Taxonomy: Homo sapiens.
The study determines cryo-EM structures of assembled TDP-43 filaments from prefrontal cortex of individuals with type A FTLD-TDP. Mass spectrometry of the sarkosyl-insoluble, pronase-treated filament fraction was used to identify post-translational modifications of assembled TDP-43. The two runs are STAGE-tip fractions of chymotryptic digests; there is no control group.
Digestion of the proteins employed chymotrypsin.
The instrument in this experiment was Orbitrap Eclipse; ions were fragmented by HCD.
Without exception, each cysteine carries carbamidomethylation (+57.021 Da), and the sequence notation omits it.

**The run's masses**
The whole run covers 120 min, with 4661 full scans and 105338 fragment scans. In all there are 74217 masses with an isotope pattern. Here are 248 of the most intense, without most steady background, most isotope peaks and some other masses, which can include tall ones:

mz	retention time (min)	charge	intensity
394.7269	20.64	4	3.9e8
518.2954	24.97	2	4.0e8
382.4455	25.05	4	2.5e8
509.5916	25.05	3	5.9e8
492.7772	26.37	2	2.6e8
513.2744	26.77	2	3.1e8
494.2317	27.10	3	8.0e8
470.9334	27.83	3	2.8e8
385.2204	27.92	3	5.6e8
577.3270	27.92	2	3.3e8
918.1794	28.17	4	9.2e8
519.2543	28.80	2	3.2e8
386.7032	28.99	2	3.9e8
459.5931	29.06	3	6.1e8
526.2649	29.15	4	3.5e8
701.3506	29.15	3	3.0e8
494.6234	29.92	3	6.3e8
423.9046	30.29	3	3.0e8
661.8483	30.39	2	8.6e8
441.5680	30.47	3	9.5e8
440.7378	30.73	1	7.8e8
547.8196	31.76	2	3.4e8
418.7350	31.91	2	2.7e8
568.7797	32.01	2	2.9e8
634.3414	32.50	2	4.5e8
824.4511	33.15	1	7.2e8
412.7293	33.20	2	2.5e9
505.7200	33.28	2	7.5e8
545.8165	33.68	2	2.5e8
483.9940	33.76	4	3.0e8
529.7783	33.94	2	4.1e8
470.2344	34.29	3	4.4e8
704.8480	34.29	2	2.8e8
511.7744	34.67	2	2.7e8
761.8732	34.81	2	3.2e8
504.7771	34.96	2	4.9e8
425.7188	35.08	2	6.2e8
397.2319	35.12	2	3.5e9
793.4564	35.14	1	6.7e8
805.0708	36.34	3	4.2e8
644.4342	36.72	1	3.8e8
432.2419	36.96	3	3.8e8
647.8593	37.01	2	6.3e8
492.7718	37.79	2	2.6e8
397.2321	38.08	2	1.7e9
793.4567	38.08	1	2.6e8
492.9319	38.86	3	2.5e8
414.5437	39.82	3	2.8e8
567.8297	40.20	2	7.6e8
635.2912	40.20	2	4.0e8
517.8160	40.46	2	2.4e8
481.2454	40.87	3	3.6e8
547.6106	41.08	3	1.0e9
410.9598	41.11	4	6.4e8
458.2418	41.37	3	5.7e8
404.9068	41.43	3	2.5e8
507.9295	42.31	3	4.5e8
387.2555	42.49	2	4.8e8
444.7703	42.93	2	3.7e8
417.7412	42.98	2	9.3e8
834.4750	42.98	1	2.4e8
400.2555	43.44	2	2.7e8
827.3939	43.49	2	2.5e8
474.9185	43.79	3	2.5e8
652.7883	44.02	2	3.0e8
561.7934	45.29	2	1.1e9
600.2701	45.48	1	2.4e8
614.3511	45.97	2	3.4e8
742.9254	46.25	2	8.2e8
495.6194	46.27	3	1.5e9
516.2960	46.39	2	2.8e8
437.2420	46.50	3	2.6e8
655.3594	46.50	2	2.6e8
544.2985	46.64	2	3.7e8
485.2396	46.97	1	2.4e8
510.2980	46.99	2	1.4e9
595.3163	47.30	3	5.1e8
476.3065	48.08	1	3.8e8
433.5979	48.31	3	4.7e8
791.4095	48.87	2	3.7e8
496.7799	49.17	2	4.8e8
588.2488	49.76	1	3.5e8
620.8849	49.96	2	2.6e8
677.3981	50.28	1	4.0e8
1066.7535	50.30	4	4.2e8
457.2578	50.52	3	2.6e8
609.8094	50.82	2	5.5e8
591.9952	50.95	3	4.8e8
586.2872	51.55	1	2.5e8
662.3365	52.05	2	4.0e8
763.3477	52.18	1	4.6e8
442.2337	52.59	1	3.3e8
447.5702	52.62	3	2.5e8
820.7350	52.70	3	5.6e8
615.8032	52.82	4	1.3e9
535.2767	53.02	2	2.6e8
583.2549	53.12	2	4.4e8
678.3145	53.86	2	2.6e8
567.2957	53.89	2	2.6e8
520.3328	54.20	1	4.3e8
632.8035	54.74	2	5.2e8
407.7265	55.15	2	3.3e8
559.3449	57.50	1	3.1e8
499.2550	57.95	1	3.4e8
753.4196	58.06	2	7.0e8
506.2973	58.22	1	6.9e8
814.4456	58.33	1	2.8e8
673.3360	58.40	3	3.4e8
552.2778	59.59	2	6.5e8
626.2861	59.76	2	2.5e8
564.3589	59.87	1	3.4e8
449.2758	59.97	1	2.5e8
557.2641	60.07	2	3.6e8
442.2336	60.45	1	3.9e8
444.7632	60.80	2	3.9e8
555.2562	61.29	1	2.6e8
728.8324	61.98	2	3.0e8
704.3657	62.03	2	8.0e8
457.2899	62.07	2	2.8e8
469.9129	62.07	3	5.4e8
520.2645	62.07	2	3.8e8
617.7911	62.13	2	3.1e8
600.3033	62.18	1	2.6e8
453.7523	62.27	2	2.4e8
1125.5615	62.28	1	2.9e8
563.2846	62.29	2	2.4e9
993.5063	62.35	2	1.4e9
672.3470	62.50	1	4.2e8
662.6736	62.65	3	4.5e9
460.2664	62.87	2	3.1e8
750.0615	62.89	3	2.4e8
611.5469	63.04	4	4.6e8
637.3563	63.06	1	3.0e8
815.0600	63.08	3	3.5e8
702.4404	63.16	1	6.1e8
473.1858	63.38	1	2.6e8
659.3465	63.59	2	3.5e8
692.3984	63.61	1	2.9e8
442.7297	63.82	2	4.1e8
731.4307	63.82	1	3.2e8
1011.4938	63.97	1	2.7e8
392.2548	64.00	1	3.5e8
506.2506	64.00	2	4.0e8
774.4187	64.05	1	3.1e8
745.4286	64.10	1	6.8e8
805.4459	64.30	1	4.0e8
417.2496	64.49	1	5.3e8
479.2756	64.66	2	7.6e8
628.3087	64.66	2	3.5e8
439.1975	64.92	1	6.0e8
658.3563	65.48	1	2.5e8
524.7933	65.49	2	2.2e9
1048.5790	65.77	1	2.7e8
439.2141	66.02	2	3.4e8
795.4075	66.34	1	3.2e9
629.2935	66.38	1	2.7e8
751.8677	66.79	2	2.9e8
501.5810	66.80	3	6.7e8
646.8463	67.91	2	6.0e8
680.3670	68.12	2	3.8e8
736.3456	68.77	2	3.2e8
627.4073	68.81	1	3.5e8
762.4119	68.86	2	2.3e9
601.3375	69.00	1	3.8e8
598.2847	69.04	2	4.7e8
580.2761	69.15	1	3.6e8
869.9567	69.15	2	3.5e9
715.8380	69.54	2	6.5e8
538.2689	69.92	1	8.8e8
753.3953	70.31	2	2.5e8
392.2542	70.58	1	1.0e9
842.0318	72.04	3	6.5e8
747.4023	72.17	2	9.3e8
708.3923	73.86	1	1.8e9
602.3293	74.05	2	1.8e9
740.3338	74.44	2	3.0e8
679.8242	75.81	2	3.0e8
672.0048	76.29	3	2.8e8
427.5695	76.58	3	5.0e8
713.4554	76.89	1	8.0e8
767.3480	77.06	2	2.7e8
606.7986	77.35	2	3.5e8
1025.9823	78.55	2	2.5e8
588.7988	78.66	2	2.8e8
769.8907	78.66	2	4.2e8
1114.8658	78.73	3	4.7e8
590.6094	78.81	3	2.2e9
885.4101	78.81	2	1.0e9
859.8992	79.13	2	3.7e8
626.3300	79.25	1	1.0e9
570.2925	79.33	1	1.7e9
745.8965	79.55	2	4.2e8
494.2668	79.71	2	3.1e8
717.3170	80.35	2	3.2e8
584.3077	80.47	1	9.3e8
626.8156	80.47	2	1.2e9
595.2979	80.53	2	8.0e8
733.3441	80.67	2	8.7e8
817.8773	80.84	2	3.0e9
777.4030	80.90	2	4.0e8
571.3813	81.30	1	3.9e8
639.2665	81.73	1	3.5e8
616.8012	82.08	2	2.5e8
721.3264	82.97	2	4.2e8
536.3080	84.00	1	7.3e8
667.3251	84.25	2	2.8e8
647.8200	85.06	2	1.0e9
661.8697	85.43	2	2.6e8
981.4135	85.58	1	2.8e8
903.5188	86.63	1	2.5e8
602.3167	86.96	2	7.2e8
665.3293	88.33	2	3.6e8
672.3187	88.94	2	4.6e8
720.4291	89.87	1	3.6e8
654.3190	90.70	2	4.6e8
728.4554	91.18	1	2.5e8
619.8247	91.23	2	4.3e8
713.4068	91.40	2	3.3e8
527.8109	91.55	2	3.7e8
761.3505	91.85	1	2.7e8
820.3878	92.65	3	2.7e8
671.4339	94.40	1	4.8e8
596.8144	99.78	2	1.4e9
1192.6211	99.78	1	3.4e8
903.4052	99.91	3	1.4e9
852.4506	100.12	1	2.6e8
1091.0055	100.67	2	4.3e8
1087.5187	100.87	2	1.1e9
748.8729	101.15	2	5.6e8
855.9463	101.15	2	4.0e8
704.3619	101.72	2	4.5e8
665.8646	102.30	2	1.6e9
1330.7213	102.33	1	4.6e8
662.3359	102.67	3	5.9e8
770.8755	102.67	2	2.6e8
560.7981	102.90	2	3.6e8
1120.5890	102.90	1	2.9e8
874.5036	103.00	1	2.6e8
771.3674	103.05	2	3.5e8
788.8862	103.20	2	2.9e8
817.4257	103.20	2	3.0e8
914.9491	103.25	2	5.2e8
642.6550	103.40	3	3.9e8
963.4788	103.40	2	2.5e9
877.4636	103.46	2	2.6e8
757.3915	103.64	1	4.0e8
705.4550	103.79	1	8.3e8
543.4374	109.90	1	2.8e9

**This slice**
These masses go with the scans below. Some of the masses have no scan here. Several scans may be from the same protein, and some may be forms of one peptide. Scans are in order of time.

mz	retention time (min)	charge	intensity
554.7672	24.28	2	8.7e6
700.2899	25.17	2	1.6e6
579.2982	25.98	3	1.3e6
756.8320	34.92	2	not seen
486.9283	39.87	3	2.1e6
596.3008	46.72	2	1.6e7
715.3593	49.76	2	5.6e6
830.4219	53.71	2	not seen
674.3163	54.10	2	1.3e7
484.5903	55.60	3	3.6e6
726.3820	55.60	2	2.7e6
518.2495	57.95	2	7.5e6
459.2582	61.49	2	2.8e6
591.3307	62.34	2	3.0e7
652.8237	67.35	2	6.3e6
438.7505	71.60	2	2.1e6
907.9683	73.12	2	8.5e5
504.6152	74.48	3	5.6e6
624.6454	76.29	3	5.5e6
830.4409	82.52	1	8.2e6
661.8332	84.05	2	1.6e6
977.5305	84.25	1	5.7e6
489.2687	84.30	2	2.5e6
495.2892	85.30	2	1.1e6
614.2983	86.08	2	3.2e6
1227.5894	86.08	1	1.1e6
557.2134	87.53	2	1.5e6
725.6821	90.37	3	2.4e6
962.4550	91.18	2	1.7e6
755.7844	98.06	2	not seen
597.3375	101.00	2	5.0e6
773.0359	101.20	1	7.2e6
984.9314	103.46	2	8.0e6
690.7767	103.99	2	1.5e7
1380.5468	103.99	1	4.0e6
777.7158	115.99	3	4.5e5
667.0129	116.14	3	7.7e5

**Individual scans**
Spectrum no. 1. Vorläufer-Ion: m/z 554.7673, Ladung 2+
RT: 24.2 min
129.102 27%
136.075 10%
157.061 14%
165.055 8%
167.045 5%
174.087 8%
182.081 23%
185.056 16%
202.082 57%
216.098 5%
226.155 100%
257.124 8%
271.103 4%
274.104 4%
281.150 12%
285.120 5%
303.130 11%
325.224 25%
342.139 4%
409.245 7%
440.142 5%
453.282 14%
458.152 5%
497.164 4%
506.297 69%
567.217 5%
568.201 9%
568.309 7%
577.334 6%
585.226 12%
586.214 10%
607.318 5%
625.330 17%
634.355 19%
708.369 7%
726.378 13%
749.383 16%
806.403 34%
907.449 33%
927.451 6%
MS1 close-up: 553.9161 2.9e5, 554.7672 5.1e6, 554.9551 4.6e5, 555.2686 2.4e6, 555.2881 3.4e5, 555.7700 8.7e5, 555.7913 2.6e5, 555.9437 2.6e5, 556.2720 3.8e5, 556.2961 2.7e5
What it could be:
  SNTGDGAPKVY: 0.99
From: Myeloid leukemia factor 2 (MLF2, Q15773)
Assigned peaks:
- 182.081: y1
- 281.150: y2
- 409.245: y3
- 506.297: y4
- 577.334: y5
- 634.355: y6
- 749.383: y7
- 806.403: y8
- 907.449: y9
- 202.082: b2
- 303.130: b3
- 927.451: b10
- 185.056: b2-NH3
- 285.120: b3-H2O
- 342.139: b4-H2O
- 458.152: b5-NH3
- 585.226: b7-H2O
- 586.214: b7-NH3
- 174.087: a2
- 216.098: internal-NT
- 226.155: internal-PK
- 274.104: internal-TGD
- 325.224: internal-PKV
- 136.075: immonium Y

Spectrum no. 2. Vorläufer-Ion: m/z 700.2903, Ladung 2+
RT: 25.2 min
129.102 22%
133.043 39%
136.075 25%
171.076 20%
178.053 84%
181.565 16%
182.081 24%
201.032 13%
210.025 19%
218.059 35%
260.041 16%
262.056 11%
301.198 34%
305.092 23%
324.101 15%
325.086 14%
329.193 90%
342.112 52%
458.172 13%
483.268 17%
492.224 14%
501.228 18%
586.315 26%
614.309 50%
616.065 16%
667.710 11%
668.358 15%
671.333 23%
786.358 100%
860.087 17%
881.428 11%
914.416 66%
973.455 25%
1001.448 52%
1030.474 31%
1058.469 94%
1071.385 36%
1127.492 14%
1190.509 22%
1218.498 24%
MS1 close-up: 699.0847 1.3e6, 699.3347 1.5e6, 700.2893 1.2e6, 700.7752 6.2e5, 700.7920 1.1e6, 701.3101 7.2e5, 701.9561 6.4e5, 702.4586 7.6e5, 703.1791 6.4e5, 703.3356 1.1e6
What it could be:
  RTAPGMGDQSGCY: 0.99
From: RNA-binding protein 4B (RBM4B, Q9BQ04) (or a close relative)
Assigned peaks:
- 182.081: y1
- 342.112: y2
- 1071.385: y10
- 329.193: b3
- 483.268: b5
- 614.309: b6
- 671.333: b7
- 786.358: b8
- 914.416: b9
- 1001.448: b10
- 501.228: b10++
- 1058.469: b11
- 1218.498: b12
- 324.101: y2-H2O
- 492.224: b10-H2O++
- 301.198: a3
- 586.315: a6
- 973.455: a10
- 1030.474: a11
- 1190.509: a12
- 218.059: internal-GC
- 305.092: internal-SGC
- 458.172: internal-PGMGD
- 133.043: immonium C(cam)
- 136.075: immonium Y

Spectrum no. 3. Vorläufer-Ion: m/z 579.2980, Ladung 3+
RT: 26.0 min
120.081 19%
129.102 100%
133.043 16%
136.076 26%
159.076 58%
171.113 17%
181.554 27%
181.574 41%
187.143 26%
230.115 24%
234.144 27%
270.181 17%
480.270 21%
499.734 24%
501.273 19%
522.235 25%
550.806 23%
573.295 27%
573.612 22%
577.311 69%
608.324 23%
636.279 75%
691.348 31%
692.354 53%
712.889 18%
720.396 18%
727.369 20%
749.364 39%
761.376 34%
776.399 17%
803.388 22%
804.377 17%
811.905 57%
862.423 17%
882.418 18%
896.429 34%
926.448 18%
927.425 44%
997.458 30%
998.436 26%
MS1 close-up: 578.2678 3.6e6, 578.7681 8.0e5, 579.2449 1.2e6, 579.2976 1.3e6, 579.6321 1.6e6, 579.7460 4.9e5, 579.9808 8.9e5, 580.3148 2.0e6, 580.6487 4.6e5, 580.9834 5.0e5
What it could be:
  LTDRKPEFINCQSK: 0.99
From: Syntaxin-binding protein 6 (STXBP6, Q8NFX7)
Assigned peaks:
- 234.144: y2
- 522.235: y4
- 636.279: y5
- 749.364: y6
- 896.429: y7
- 761.376: y12++
- 811.905: y13++
- 550.806: b9++
- 129.102: y1-H2O
- 803.388: y13-NH3++
- 187.143: a2
- 573.295: precursor-H2O+++
- 573.612: precursor-NH3+++
- 120.081: immonium F
- 133.043: immonium C(cam)

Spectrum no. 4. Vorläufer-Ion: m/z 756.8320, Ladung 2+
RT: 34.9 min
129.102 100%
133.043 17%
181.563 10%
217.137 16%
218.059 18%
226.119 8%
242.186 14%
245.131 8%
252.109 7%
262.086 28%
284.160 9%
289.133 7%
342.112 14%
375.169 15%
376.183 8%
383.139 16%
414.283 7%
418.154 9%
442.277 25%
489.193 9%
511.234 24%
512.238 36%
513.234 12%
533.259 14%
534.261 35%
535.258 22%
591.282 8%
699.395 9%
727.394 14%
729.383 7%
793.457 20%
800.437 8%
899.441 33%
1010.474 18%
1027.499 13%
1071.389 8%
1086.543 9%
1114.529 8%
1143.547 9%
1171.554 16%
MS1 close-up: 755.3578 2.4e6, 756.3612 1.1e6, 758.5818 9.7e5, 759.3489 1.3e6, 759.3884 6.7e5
Relative to scan 2, the neutral mass is about 113.08 Da heavier. Shared peaks include that scan's y2 and y10. Shifted by that mass: scan 2's b3 to 442.277 (b4 here), b6 to 727.394 (b7 here), b8 to 899.441 (b9 here), b9 to 1027.499 (b10 here), b10 to 1114.529 (b11 here).
What it could be:
  LRTAPGMGDQSGCY: 0.90
From: RNA-binding protein 4B (RBM4B, Q9BQ04) (or a close relative)
Assigned peaks:
- 342.112: y2
- 1071.389: y10
- 442.277: b4
- 727.394: b7
- 899.441: b9
- 1027.499: b10
- 1114.529: b11
- 1171.554: b12
- 1010.474: b10-NH3
- 414.283: a4
- 699.395: a7
- 1086.543: a11
- 226.119: internal-APG
- 133.043: immonium C(cam)

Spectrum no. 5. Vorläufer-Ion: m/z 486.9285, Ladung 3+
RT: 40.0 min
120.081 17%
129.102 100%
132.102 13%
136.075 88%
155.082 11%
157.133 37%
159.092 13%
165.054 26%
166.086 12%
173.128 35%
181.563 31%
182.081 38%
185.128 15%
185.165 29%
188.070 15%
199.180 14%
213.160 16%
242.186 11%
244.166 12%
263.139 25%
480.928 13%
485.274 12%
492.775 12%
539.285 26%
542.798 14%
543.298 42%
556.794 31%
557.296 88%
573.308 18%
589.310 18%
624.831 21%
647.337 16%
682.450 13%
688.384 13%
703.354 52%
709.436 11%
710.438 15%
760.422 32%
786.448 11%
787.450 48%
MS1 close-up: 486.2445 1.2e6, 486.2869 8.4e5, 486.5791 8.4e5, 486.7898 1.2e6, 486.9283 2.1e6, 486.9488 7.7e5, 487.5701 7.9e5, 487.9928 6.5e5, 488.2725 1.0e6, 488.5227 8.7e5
What it could be:
  EALKDAKNDRLW: 0.90
From: COP9 signalosome complex subunit 2 (COPS2, P61201)
Assigned peaks:
- 589.310: y4
- 703.354: y5
- 573.308: y9++
- 557.296: b5
- 539.285: b5-H2O
- 480.928: precursor-H2O+++
- 159.092: immonium W

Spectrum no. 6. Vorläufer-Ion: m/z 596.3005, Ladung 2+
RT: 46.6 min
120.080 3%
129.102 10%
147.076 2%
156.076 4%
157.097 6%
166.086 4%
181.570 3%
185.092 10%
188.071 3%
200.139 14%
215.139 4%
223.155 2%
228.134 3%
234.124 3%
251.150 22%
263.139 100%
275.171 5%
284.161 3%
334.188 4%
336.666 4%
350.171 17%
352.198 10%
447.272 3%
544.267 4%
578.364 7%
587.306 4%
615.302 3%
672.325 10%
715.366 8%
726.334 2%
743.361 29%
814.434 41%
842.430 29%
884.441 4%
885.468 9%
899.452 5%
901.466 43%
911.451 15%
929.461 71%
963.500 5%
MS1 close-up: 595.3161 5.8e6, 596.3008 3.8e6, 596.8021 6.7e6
What it could be:
  RMQQAGAVSPF: 0.99
From: Myeloid leukemia factor 2 (MLF2, Q15773)
Assigned peaks:
- 166.086: y1
- 263.139: y2
- 350.171: y3
- 544.267: b4
- 615.302: b5
- 672.325: b6
- 336.666: b6++
- 743.361: b7
- 842.430: b8
- 929.461: b9
- 726.334: b7-NH3
- 911.451: b9-H2O
- 587.306: a5
- 715.366: a7
- 814.434: a8
- 901.466: a9
- 157.097: internal-SP-CO
- 185.092: internal-SP
- 228.134: internal-GAV
- 284.161: internal-VSP
- 120.080: immonium F

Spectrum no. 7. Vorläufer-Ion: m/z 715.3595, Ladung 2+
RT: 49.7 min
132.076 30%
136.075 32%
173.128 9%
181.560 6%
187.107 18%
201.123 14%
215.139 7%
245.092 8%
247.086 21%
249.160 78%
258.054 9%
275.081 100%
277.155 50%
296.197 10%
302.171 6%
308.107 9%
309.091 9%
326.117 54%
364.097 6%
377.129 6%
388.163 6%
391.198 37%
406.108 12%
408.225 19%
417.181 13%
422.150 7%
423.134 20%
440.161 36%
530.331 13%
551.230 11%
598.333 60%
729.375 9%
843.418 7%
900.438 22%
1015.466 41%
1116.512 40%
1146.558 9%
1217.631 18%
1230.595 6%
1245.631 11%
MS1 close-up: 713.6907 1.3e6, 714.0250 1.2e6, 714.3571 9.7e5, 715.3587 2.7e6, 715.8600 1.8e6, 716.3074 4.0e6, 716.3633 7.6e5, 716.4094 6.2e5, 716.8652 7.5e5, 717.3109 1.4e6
What it could be:
  LSITDGNMPGTRPA: 0.99
From: Myeloid leukemia factor 2 (MLF2, Q15773)
Assigned peaks:
- 187.107: y2
- 598.333: y6
- 729.375: y7
- 843.418: y8
- 900.438: y9
- 1015.466: y10
- 1116.512: y11
- 201.123: b2
- 296.197: b3-H2O
- 173.128: a2
- 302.171: internal-SIT

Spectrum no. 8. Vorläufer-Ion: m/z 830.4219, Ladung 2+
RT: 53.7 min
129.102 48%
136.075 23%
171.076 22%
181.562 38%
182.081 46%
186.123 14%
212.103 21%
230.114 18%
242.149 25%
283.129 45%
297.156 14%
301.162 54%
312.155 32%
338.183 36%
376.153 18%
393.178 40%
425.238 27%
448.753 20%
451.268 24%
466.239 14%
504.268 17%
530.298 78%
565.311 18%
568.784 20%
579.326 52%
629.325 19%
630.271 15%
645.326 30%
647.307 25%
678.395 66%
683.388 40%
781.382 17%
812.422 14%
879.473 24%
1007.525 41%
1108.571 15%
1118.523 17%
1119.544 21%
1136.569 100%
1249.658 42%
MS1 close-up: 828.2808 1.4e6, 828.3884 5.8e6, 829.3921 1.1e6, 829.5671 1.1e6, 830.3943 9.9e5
What it could be:
  ISHLQVSNQEIQTY: 0.99
From: Engulfment and cell motility protein 2 (ELMO2, Q96JJ3)
Assigned peaks:
- 182.081: y1
- 283.129: y2
- 781.382: y6
- 338.183: b3
- 451.268: b4
- 579.326: b5
- 678.395: b6
- 879.473: b8
- 1007.525: b9
- 504.268: b9++
- 1136.569: b10
- 568.784: b10++
- 1249.658: b11
- 393.178: y3-H2O
- 1119.544: b10-NH3
- 1108.571: a10
- 212.103: internal-QT-H2O
- 230.114: internal-QT
- 242.149: internal-LQ
- 466.239: internal-SHLQ
- 136.075: immonium Y

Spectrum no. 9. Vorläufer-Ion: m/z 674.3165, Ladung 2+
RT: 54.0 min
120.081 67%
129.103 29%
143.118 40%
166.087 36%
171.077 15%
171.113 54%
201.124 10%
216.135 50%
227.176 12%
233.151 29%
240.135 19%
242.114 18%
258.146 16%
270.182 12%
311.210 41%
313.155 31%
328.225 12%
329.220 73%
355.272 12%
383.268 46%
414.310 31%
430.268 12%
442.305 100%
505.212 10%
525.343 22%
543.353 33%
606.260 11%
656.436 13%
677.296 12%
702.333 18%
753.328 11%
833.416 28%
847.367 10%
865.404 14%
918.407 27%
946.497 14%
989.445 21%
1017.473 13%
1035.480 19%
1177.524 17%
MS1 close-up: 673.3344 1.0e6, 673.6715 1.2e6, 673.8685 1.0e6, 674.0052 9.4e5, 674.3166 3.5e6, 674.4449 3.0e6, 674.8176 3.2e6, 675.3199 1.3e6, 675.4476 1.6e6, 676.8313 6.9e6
What it could be:
  VASTASEKCTFF: 0.99
From: Syntaxin-binding protein 6 (STXBP6, Q8NFX7)
Assigned peaks:
- 166.087: y1
- 313.155: y2
- 702.333: y5
- 918.407: y7
- 989.445: y8
- 1177.524: y10
- 171.113: b2
- 258.146: b3
- 1035.480: b10
- 240.135: b3-H2O
- 1017.473: b10-H2O
- 143.118: a2
- 505.212: internal-SEKC
- 120.081: immonium F

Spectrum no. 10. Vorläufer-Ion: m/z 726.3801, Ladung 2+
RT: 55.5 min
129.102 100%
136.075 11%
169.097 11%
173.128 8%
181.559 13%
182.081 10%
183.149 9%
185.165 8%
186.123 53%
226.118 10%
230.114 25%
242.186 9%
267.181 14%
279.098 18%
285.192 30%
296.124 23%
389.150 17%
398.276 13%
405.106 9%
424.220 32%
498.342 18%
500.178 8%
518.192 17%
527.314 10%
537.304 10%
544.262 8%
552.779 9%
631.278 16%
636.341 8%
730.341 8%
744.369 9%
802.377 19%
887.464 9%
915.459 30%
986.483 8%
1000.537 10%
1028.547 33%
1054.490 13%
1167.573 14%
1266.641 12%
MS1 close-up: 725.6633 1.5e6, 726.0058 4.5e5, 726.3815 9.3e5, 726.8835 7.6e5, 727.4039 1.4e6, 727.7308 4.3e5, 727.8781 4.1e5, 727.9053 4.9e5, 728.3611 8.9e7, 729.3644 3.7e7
What it could be:
  GKVLECDIIKNY: 0.99
From: RNA-binding protein 4B (RBM4B, Q9BQ04) (or a close relative)
Assigned peaks:
- 182.081: y1
- 296.124: y2
- 424.220: y3
- 537.304: y4
- 1054.490: y8
- 1167.573: y9
- 1266.641: y10
- 186.123: b2
- 285.192: b3
- 398.276: b4
- 527.314: b5
- 802.377: b7
- 915.459: b8
- 1028.547: b9
- 279.098: y2-NH3
- 169.097: b2-NH3
- 267.181: b3-H2O
- 887.464: a8
- 242.186: internal-IK
- 389.150: internal-CDI
- 405.106: internal-ECD
- 518.192: internal-LECD
- 136.075: immonium Y

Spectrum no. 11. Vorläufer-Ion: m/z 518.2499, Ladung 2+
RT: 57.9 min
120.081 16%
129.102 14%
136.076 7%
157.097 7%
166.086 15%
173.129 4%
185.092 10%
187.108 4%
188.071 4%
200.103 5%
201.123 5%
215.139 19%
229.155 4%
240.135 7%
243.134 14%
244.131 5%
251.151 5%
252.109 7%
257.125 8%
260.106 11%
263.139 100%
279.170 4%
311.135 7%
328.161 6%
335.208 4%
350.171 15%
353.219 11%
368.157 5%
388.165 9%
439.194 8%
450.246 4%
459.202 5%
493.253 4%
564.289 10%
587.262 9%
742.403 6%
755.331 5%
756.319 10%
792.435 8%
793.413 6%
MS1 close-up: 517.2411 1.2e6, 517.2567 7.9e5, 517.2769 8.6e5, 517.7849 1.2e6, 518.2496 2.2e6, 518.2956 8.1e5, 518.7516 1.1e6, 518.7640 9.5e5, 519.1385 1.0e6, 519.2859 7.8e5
Against scan 6, the neutral mass is about 156.10 Da lighter. The peaks in common include scan 6's y1, y2 and y3. Shifted by that mass: that scan's b4 to 388.165 (b3 here), b5 to 459.202 (b4 here), b7 to 587.262 (b6 here).
What it could be:
  MQQAGAVSPF: 0.99
From: Myeloid leukemia factor 2 (MLF2, Q15773)
Assigned peaks:
- 166.086: y1
- 263.139: y2
- 350.171: y3
- 260.106: b2
- 388.165: b3
- 459.202: b4
- 587.262: b6
- 157.097: internal-SP-CO
- 185.092: internal-SP
- 187.108: internal-VS
- 200.103: internal-QA
- 257.125: internal-QQ
- 328.161: internal-QQA
- 120.081: immonium F

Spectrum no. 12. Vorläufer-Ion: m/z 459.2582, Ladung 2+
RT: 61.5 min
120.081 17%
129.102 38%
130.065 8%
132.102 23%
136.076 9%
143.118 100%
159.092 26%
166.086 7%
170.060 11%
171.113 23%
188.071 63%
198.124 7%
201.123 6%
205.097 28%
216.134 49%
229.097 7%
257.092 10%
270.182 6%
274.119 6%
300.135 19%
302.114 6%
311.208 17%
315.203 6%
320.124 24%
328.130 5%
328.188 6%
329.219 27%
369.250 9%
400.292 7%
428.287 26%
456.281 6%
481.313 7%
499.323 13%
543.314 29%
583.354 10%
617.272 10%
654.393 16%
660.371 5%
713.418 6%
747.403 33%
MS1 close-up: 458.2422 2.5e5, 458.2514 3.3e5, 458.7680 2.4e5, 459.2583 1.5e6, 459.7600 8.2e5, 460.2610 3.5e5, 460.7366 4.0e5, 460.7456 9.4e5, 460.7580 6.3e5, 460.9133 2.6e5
What it could be:
  AVSKIVDW: 0.99
From: Acyl-CoA dehydrogenase family member 11 (ACAD11, Q709F0)
Assigned peaks:
- 205.097: y1
- 320.124: y2
- 660.371: y5
- 747.403: y6
- 171.113: b2
- 499.323: b5
- 713.418: b7
- 302.114: y2-H2O
- 481.313: b5-H2O
- 143.118: a2
- 311.208: internal-SKI-H2O
- 315.203: internal-VSK
- 328.188: internal-IVD
- 329.219: internal-SKI
- 428.287: internal-VSKI
- 456.281: internal-KIVD
- 159.092: immonium W

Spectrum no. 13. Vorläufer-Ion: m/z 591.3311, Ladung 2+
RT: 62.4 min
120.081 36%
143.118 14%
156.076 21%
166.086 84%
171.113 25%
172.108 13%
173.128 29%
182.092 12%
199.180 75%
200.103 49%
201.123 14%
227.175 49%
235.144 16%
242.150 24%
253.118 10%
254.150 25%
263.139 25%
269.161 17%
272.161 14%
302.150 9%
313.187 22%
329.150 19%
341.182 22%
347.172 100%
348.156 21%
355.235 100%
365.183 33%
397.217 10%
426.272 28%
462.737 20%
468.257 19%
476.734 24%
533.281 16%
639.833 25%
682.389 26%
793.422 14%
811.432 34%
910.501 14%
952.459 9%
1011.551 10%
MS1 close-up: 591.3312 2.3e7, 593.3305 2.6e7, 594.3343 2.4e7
What it could be:
  VATVETLAQLH: 0.99
From: Acyl-CoA dehydrogenase family member 11 (ACAD11, Q709F0)
Assigned peaks:
- 156.076: y1
- 269.161: y2
- 397.217: y3
- 468.257: y4
- 682.389: y6
- 811.432: y7
- 910.501: y8
- 1011.551: y9
- 171.113: b2
- 272.161: b3
- 793.422: y7-H2O
- 533.281: y10-NH3++
- 254.150: b3-H2O
- 143.118: a2
- 313.187: internal-LAQ
- 426.272: internal-LAQL

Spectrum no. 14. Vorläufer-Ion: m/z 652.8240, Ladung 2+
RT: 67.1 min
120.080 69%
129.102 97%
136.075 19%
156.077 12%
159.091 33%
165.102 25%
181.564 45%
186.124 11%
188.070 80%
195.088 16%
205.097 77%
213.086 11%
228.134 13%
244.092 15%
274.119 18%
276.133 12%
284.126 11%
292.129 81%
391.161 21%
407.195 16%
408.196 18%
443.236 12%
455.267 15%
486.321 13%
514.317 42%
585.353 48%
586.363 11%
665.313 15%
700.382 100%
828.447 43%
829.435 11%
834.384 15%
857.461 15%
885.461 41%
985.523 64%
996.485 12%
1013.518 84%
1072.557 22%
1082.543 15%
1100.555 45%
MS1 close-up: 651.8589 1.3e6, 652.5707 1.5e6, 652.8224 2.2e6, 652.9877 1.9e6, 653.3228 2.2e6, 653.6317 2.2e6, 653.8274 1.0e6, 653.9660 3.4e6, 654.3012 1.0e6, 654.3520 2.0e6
What it could be:
  RMLLADQGQSW: 0.99
From: Glutathione S-transferase P (GSTP1, P09211)
Assigned peaks:
- 205.097: y1
- 292.129: y2
- 514.317: b4
- 585.353: b5
- 700.382: b6
- 828.447: b7
- 885.461: b8
- 443.236: b8++
- 1013.518: b9
- 1100.555: b10
- 274.119: y2-H2O
- 996.485: b9-NH3
- 1082.543: b10-H2O
- 486.321: a4
- 857.461: a8
- 985.523: a9
- 1072.557: a10
- 244.092: internal-DQ
- 159.091: immonium W

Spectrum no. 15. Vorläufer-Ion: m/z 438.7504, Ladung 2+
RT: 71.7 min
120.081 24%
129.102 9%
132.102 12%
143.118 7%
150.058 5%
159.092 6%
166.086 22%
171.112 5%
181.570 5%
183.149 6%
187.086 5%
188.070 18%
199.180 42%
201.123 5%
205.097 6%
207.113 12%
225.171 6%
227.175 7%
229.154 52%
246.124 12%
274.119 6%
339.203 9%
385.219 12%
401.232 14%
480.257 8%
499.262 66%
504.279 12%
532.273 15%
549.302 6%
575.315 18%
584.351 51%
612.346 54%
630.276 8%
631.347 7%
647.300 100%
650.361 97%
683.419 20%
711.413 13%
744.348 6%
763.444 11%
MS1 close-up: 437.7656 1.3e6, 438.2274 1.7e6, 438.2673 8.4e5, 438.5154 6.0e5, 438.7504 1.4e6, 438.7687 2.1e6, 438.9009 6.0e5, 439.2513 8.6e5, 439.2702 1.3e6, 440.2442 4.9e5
What it could be:
  RLDNIVF: 0.85
  RLDNLVF: 0.10
From: Acyl-CoA dehydrogenase family member 11 (ACAD11, Q709F0) (or a close relative)
Assigned peaks, taking the likeliest candidate:
- 166.086: y1
- 385.219: b3
- 499.262: b4
- 612.346: b5
- 711.413: b6
- 584.351: a5
- 683.419: a6
- 120.081: immonium F

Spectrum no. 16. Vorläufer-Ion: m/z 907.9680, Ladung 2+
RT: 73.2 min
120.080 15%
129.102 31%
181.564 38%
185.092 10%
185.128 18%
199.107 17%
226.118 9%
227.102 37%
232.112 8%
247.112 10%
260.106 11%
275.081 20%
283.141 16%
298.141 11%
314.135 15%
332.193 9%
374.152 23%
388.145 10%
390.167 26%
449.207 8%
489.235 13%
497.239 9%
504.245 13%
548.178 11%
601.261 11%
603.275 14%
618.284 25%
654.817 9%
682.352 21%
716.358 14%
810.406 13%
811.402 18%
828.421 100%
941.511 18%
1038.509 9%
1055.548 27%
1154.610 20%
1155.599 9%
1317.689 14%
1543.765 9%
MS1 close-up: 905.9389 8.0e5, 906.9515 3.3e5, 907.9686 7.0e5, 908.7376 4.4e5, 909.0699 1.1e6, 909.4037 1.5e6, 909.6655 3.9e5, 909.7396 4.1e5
What it could be:
  LASPEYVNLPINGN[Deamidated]GKQ: 0.95
From: Glutathione S-transferase P (GSTP1, P09211)
Assigned peaks:
- 332.193: y3
- 504.245: y5
- 618.284: y6
- 828.421: y8
- 941.511: y9
- 1055.548: y10
- 1154.610: y11
- 1317.689: y12
- 1543.765: y14
- 185.128: b2
- 601.261: y6-NH3
- 811.402: y8-NH3
- 1038.509: y10-NH3
- 185.092: internal-SP
- 199.107: internal-PE-CO
- 227.102: internal-PE
- 314.135: internal-SPE
- 390.167: internal-PEY
- 489.235: internal-PEYV
- 497.239: internal-PINGN[Deamidated]
- 603.275: internal-PEYVN
- 716.358: internal-PEYVNL

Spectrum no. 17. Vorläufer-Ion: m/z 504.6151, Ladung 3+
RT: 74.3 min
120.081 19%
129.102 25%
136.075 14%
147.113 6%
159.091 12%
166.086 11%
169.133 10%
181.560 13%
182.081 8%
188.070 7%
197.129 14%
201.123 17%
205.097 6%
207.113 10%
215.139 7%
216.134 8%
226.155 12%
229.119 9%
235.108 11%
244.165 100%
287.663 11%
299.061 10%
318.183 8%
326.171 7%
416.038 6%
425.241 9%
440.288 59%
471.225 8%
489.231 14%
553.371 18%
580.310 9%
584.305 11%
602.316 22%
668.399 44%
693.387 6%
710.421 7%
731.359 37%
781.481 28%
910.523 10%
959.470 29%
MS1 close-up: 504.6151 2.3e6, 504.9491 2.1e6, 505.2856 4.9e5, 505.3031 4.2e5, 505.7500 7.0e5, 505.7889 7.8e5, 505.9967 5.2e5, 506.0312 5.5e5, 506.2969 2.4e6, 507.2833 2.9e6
What it could be:
  SKEGSIEIDIPVPK: 0.90
Assigned peaks:
- 147.113: y1
- 244.165: y2
- 440.288: y4
- 553.371: y5
- 668.399: y6
- 781.481: y7
- 910.523: y8
- 216.134: b2
- 489.231: b5
- 602.316: b6
- 731.359: b7
- 959.470: b9
- 129.102: y1-H2O
- 226.155: y2-H2O
- 471.225: b5-H2O
- 584.305: b6-H2O
- 169.133: internal-PV-CO
- 197.129: internal-PV
- 201.123: internal-SI
- 229.119: internal-ID
- 326.171: internal-DIP
- 425.241: internal-DIPV

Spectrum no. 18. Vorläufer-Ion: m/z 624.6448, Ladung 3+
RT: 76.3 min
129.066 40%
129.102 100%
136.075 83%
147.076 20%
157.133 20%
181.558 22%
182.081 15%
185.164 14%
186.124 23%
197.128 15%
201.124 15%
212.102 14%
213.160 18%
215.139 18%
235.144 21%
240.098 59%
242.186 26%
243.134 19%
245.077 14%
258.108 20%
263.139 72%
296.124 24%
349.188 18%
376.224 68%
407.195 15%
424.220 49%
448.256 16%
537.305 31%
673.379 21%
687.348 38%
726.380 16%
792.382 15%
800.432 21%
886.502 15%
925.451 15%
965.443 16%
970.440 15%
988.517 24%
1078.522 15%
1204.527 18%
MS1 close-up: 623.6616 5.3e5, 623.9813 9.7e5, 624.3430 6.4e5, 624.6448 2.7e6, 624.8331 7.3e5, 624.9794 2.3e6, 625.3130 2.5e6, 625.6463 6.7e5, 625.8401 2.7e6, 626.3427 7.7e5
Against scan 10, the neutral mass is about 420.17 Da heavier. Shared peaks include that scan's y1, y2, y3 and y4.
What it could be:
  EQYGKVLECDIIKNY: 0.99
From: RNA-binding protein 4B (RBM4B, Q9BQ04) (or a close relative)
Assigned peaks:
- 182.081: y1
- 296.124: y2
- 424.220: y3
- 537.305: y4
- 925.451: y7
- 726.380: y12++
- 258.108: b2
- 407.195: y3-NH3
- 240.098: b2-H2O
- 687.348: b6-H2O
- 800.432: b7-H2O
- 1204.527: b10-H2O
- 349.188: internal-YGK
- 448.256: internal-YGKV
- 136.075: immonium Y

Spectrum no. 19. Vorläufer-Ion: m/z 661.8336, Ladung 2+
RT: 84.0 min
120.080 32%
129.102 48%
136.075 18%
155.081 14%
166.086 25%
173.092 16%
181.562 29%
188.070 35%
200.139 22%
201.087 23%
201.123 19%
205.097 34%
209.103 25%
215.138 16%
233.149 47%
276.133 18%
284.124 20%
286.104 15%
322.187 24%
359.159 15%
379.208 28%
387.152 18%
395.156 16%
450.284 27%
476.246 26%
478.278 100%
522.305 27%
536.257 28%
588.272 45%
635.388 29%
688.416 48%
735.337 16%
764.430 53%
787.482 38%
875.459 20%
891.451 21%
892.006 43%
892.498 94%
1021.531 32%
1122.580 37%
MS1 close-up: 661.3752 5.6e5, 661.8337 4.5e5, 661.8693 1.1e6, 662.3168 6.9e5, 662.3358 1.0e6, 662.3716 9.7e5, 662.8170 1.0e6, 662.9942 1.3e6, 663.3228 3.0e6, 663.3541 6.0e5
What it could be:
  EATEQEIRSLF: 0.99
From: RNA-binding protein 4B (RBM4B, Q9BQ04) (or a close relative)
Assigned peaks:
- 166.086: y1
- 522.305: y4
- 635.388: y5
- 764.430: y6
- 1021.531: y8
- 1122.580: y9
- 201.087: b2
- 875.459: y7-NH3
- 284.124: b3-H2O
- 173.092: a2
- 359.159: internal-TEQ
- 387.152: internal-EQE
- 120.080: immonium F

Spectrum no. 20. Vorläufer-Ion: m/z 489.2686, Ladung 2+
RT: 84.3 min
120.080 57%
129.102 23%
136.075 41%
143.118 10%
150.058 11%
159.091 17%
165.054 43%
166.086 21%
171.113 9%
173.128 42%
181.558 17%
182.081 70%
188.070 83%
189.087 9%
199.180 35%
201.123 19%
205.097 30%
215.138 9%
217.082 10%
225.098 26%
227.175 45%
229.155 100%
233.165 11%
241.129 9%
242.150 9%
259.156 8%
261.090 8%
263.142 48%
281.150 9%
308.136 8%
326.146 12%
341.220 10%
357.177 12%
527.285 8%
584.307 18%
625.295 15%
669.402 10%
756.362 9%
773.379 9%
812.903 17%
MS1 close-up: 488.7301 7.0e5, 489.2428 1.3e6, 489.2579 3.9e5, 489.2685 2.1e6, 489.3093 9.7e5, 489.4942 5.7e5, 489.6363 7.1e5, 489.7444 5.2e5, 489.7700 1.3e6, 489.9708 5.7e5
What it could be:
  VAGLDAGLVY: 0.98
From: Heme A synthase COX15 (COX15, Q7KZN9)
Assigned peaks:
- 182.081: y1
- 281.150: y2
- 171.113: b2
- 341.220: b4
- 527.285: b6
- 584.307: b7
- 143.118: a2
- 136.075: immonium Y

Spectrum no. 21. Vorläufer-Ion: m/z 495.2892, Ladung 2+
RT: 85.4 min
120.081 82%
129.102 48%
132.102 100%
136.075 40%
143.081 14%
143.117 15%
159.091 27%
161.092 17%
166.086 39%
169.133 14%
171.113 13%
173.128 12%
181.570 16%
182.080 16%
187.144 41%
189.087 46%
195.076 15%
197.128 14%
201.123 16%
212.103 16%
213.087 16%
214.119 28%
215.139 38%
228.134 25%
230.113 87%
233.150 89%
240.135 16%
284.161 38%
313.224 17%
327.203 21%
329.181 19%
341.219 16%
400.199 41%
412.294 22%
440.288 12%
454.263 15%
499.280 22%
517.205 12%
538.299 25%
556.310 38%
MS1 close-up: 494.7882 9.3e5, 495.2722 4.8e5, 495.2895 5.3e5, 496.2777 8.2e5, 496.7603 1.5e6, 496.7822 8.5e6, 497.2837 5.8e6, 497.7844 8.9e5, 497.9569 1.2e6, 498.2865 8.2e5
What it could be:
  TQVGLGISTL with an M+1 precursor: 0.99
From: Heme A synthase COX15 (COX15, Q7KZN9)
Assigned peaks:
- 132.102: y1
- 233.150: y2
- 230.113: b2
- 329.181: b3
- 556.310: b6
- 215.139: y2-H2O
- 212.103: b2-H2O
- 213.087: b2-NH3
- 538.299: b6-H2O
- 228.134: internal-GLG
- 327.203: internal-VGLG
- 341.219: internal-GLGI

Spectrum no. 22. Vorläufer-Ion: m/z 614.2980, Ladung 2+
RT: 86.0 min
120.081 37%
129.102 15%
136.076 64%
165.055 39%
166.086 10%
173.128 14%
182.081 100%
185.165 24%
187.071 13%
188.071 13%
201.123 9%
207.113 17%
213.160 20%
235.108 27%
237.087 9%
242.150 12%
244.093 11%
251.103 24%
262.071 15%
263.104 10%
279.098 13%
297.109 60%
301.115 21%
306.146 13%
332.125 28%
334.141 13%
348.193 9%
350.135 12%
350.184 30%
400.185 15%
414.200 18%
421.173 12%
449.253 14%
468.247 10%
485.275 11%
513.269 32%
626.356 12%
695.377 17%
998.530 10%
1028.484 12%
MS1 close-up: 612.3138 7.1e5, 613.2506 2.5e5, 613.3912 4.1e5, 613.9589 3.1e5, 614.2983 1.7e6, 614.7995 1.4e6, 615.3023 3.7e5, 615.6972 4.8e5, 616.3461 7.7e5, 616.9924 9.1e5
What it could be:
  IVGDQISFADY: 0.99
From: Glutathione S-transferase P (GSTP1, P09211)
Assigned peaks:
- 182.081: y1
- 297.109: y2
- 213.160: b2
- 513.269: b5
- 626.356: b6
- 279.098: y2-H2O
- 350.135: y3-H2O
- 695.377: b7-H2O
- 185.165: a2
- 485.275: a5
- 173.128: internal-IS-CO
- 187.071: internal-AD
- 201.123: internal-IS
- 207.113: internal-SF-CO
- 235.108: internal-SF
- 242.150: internal-QI
- 244.093: internal-DQ
- 301.115: internal-GDQ
- 306.146: internal-SFA
- 334.141: internal-FAD
- 348.193: internal-ISF
- 400.185: internal-VGDQ
- 414.200: internal-GDQI
- 421.173: internal-SFAD
- 120.081: immonium F
- 136.076: immonium Y

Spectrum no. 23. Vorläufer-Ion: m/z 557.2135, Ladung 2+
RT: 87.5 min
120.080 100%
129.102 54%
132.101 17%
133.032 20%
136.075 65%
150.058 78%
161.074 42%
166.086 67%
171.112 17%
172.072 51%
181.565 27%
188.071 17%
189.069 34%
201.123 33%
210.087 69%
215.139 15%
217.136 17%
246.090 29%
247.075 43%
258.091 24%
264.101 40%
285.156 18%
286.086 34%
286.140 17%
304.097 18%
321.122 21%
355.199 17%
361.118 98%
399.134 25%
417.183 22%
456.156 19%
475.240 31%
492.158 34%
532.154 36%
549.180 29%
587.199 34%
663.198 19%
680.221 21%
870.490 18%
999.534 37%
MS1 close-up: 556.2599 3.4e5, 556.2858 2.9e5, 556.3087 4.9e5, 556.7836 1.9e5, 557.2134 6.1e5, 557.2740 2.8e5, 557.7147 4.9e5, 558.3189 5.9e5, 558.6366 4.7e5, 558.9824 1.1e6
What it could be:
  GMMNDMIGNM: 0.99
From: Myeloid leukemia factor 2 (MLF2, Q15773)
Assigned peaks:
- 150.058: y1
- 264.101: y2
- 321.122: y3
- 189.069: b2
- 549.180: b5
- 680.221: b6
- 246.090: y2-H2O
- 247.075: y2-NH3
- 304.097: y3-NH3
- 417.183: y4-NH3
- 532.154: b5-NH3
- 663.198: b6-NH3
- 161.074: a2
- 285.156: internal-IGN
- 361.118: internal-MND
- 492.158: internal-MMND

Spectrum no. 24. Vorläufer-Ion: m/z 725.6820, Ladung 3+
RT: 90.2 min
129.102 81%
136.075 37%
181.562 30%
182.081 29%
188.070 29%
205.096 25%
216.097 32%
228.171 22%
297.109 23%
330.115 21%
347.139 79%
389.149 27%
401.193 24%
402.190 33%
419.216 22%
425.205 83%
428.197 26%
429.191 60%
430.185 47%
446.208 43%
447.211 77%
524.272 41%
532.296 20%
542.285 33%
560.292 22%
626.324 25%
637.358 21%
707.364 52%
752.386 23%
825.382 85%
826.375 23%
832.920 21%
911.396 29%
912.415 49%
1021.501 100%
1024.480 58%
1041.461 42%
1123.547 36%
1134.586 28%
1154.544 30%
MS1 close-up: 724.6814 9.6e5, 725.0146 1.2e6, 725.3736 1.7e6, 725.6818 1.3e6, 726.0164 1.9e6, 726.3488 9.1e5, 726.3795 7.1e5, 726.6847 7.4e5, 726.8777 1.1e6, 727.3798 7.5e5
What it could be:
  AKFEEYGPVIECDIVKDY: 0.99
From: RNA-binding protein 4B (RBM4B, Q9BQ04) (or a close relative)
Assigned peaks:
- 182.081: y1
- 297.109: y2
- 425.205: y3
- 524.272: y4
- 637.358: y5
- 752.386: y6
- 912.415: y7
- 1041.461: y8
- 1154.544: y9
- 825.382: b7
- 1021.501: b9
- 1134.586: b10
- 389.149: internal-CDI
- 136.075: immonium Y

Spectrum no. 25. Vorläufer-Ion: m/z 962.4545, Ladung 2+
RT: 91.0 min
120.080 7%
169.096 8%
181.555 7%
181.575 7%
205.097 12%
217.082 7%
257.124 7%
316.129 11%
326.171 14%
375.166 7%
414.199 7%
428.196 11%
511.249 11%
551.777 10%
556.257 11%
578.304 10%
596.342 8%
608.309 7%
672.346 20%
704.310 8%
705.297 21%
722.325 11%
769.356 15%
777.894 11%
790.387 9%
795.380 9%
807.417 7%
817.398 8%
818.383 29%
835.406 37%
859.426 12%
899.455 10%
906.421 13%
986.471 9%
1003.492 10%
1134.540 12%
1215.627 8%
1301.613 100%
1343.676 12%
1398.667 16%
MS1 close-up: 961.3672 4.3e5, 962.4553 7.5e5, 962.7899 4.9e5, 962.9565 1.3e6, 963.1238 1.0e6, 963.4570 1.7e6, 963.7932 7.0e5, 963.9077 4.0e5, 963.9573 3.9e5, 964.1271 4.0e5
What it could be:
  QAAAHQDIPAMQQLSEW: 0.90
From: Acyl-CoA dehydrogenase family member 11 (ACAD11, Q709F0)
Assigned peaks:
- 205.097: y1
- 790.387: y6
- 722.325: b7
- 835.406: b8
- 1003.492: b10
- 1134.540: b11
- 316.129: y2-H2O
- 704.310: b7-H2O
- 705.297: b7-NH3
- 817.398: b8-H2O
- 818.383: b8-NH3
- 986.471: b10-NH3
- 807.417: a8
- 326.171: internal-DIP
- 428.196: internal-PAMQ
- 556.257: internal-PAMQQ
Looks chimeric with: RSANPQDHPVIQPNYLSTETDIEDF, 3+, precursor 962.79. Ions: b7 769.356, b8 906.421, b11 1215.627, b12 1343.676

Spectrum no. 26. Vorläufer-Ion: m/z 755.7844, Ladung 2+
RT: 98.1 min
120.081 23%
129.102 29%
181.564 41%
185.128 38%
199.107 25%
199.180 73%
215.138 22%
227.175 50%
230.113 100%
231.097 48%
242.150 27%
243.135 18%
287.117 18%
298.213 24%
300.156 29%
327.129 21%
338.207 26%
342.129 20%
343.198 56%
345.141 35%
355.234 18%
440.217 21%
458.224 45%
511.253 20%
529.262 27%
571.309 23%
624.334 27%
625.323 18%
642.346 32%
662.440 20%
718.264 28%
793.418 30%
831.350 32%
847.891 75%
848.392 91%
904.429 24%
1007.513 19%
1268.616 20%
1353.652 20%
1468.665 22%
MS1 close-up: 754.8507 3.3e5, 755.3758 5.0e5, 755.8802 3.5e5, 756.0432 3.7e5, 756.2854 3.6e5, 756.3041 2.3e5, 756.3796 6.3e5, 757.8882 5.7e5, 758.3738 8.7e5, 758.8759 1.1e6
What it could be:
  GMMNDMIGNMEHM: 0.75
From: Myeloid leukemia factor 2 (MLF2, Q15773), if the peptide is right
Assigned peaks:
- 287.117: y2
- 718.264: y6
- 831.350: y7

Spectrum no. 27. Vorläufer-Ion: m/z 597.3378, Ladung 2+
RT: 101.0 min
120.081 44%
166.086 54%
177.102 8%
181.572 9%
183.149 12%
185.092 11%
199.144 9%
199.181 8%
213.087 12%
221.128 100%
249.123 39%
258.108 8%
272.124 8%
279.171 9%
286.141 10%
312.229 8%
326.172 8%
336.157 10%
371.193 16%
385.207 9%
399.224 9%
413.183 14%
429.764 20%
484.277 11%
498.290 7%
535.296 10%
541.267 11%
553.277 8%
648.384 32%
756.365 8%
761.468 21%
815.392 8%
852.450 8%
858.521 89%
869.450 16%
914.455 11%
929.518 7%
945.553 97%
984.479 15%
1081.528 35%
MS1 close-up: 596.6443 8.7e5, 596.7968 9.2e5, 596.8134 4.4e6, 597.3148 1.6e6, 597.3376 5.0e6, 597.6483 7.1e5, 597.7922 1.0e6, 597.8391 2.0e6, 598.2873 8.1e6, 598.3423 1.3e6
What it could be:
  TFSPILRNVF: 0.99
From: Heme A synthase COX15 (COX15, Q7KZN9)
Assigned peaks:
- 166.086: y1
- 535.296: y4
- 648.384: y5
- 761.468: y6
- 858.521: y7
- 429.764: y7++
- 945.553: y8
- 249.123: b2
- 336.157: b3
- 929.518: b8
- 221.128: a2
- 185.092: internal-SP
- 120.081: immonium F

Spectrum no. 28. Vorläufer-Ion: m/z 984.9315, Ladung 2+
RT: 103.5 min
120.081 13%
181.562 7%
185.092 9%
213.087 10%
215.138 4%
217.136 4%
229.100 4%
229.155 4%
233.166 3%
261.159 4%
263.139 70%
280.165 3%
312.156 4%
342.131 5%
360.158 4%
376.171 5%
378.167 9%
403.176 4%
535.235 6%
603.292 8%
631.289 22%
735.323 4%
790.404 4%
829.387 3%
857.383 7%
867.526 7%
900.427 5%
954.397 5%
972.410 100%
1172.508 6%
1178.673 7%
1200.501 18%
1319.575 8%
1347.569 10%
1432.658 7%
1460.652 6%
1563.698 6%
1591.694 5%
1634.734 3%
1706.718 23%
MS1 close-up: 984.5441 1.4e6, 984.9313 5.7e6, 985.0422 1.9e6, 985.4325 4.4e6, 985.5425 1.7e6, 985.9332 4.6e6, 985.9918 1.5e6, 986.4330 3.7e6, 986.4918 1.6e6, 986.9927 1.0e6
What it could be:
  MRDVEPEDPMFLMDPF: 0.99
From: Myeloid leukemia factor 2 (MLF2, Q15773)
Assigned peaks:
- 263.139: y2
- 378.167: y3
- 403.176: b3
- 631.289: b5
- 857.383: b7
- 972.410: b8
- 535.235: b9++
- 1200.501: b10
- 1347.569: b11
- 1460.652: b12
- 1591.694: b13
- 1706.718: b14
- 360.158: y3-H2O
- 954.397: b8-H2O
- 603.292: a5
- 829.387: a7
- 1172.508: a10
- 1319.575: a11
- 1432.658: a12
- 1563.698: a13
- 185.092: internal-DP-CO
- 213.087: internal-DP
- 229.100: internal-PM
- 233.166: internal-FL-CO
- 261.159: internal-FL
- 342.131: internal-PED
- 376.171: internal-PMF
- 735.323: internal-PMFLMD
- 120.081: immonium F

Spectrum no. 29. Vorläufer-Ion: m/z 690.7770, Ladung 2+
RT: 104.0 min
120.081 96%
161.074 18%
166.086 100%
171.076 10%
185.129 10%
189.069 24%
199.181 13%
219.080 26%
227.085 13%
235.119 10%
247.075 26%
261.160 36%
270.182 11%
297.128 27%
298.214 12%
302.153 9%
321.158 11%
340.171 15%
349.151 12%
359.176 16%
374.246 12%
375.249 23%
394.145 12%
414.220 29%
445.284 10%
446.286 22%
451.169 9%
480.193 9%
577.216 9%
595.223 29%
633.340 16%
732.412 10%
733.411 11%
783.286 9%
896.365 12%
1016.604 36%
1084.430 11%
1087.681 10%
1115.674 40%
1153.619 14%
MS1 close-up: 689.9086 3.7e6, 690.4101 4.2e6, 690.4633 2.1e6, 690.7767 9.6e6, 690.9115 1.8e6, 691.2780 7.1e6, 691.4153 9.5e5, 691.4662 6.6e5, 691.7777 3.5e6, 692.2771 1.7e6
What it could be:
  GMLGMSGGFMDMF: 0.90
From: Myeloid leukemia factor 2 (MLF2, Q15773)
Assigned peaks:
- 166.086: y1
- 297.128: y2
- 189.069: b2
- 302.153: b3
- 359.176: b4
- 1084.430: b11
- 394.145: y3-H2O
- 161.074: a2
- 349.151: internal-SGGF
- 451.169: internal-GFMD
- 120.081: immonium F

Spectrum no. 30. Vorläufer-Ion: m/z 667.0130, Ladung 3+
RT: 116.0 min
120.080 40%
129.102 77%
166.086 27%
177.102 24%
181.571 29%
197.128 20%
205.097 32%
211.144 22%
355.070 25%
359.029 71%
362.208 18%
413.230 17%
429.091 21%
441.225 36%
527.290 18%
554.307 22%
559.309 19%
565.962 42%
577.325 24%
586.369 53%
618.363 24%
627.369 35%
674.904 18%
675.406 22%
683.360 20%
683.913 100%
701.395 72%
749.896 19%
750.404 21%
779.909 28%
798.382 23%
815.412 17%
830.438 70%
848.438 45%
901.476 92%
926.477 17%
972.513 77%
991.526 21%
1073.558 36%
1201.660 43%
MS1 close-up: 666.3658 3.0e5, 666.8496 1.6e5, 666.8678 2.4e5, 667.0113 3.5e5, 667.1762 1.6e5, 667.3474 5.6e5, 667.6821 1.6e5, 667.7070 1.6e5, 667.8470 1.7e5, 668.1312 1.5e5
What it could be:
  GFVHIEDKTAAEDAIRNL: 0.99
From: RNA-binding protein 4B (RBM4B, Q9BQ04) (or a close relative)
Assigned peaks:
- 586.369: y5
- 701.395: y6
- 830.438: y7
- 901.476: y8
- 972.513: y9
- 1073.558: y10
- 1201.660: y11
- 779.909: y14++
- 848.438: y15++
- 565.962: y15+++
- 205.097: b2
- 441.225: b4
- 554.307: b5
- 798.382: b7
- 926.477: b8
- 177.102: a2
- 413.230: a4
- 120.080: immonium F

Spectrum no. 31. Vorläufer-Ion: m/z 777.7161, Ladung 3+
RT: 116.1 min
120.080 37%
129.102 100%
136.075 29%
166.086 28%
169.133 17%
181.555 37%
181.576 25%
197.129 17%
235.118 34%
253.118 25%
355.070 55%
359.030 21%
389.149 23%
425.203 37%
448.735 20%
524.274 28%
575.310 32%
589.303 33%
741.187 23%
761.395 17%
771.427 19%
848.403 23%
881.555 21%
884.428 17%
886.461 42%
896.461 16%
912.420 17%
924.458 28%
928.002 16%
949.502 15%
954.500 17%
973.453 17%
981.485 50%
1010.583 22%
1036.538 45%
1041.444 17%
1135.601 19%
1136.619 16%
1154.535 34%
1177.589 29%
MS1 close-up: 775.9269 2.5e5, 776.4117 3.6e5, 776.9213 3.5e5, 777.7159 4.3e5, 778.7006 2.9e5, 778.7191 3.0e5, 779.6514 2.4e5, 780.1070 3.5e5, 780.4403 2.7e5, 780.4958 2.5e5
Relative to scan 24, the neutral mass is about 156.10 Da heavier. Shared peaks include that scan's y3, y4, y7, y8 and y9. Shifted by that mass: scan 24's b7 to 981.485 (b8 here), b9 to 1177.589 (b10 here).
What it could be:
  RAKFEEYGPVIECDIVKDY: 0.90
From: RNA-binding protein 4B (RBM4B, Q9BQ04) (or a close relative)
Assigned peaks:
- 425.203: y3
- 524.274: y4
- 912.420: y7
- 1041.444: y8
- 1154.535: y9
- 761.395: b6
- 924.458: b7
- 981.485: b8
- 1177.589: b10
- 589.303: b10++
- 896.461: a7
- 389.149: internal-CDI
- 120.080: immonium F
- 136.075: immonium Y

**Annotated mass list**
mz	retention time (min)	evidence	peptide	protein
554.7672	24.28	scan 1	SNTGDGAPKVY	MLF2
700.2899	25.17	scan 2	RTAPGMGDQSGCY	RBM4B (or a close relative)
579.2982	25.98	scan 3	LTDRKPEFINCQSK	STXBP6
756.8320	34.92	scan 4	LRTAPGMGDQSGCY	RBM4B (or a close relative)
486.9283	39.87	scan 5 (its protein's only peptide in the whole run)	EALKDAKNDRLW	COPS2 (rests on one peptide)
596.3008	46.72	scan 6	RMQQAGAVSPF	MLF2
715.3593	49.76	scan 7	LSITDGNMPGTRPA	MLF2
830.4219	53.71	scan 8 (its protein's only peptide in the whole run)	ISHLQVSNQEIQTY	ELMO2 (rests on one peptide)
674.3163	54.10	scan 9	VASTASEKCTFF	STXBP6
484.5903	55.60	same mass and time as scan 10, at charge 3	GKVLECDIIKNY	RBM4B (or a close relative)
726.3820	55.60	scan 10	GKVLECDIIKNY	RBM4B (or a close relative)
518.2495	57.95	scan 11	MQQAGAVSPF	MLF2
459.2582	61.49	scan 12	AVSKIVDW	ACAD11
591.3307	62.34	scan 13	VATVETLAQLH	ACAD11
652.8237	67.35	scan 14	RMLLADQGQSW	GSTP1
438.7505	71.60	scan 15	RLDNIVF	ACAD11 (or a close relative)
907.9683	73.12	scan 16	LASPEYVNLPINGN[Deamidated]GKQ	GSTP1
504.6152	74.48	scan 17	SKEGSIEIDIPVPK	-
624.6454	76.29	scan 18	EQYGKVLECDIIKNY	RBM4B (or a close relative)
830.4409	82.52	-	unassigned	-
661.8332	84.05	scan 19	EATEQEIRSLF	RBM4B (or a close relative)
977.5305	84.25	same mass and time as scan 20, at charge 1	VAGLDAGLVY	COX15
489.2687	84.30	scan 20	VAGLDAGLVY	COX15
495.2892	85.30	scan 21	TQVGLGISTL with an M+1 precursor	COX15
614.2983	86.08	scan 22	IVGDQISFADY	GSTP1
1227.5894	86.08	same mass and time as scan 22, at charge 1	IVGDQISFADY	GSTP1
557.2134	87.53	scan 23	GMMNDMIGNM	MLF2
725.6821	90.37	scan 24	AKFEEYGPVIECDIVKDY	RBM4B (or a close relative)
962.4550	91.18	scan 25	QAAAHQDIPAMQQLSEW	ACAD11
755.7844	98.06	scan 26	GMMNDMIGNMEHM (uncertain)	MLF2, if the peptide is right
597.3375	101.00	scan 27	TFSPILRNVF	COX15
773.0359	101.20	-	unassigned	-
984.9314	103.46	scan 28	MRDVEPEDPMFLMDPF	MLF2
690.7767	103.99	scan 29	GMLGMSGGFMDMF	MLF2
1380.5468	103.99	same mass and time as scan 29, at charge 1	GMLGMSGGFMDMF	MLF2
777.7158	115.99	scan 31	RAKFEEYGPVIECDIVKDY	RBM4B (or a close relative)
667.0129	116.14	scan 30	GFVHIEDKTAAEDAIRNL	RBM4B (or a close relative)

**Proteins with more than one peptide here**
- Scans 1, 6, 7, 11, 23, 28 and 29: 7 peptides of Myeloid leukemia factor 2 (MLF2, Q15773). These scans cover residues 5-20, 41-54, 57-90 and 111-121 of its 248 residues. Scan 26 may belong here too.
- Scans 2, 4, 10, 18, 19, 24, 30 and 31: 8 peptides of RNA-binding protein 4B (RBM4B, Q9BQ04). These scans cover residues 12-55, 95-113 and 150-163 of its 359 residues. Each could also come from a close relative.
- Scans 3 and 9: 2 peptides of Syntaxin-binding protein 6 (STXBP6, Q8NFX7). These scans cover residues 112-123 and 134-147 of its 210 residues.
- Scans 12, 13, 15 and 25: 4 peptides of Acyl-CoA dehydrogenase family member 11 (ACAD11, Q709F0). These scans cover residues 147-157, 188-204, 224-230 and 717-724 of its 780 residues. 1 of the peptides could also come from a close relative.
- Scans 14, 16 and 22: 3 peptides of Glutathione S-transferase P (GSTP1, P09211). These scans cover residues 19-29, 144-154 and 194-210 of its 210 residues.
- Scans 20, 21 and 27: 3 peptides of Heme A synthase COX15 (COX15, Q7KZN9). These scans cover residues 281-290, 307-316 and 366-375 of its 410 residues.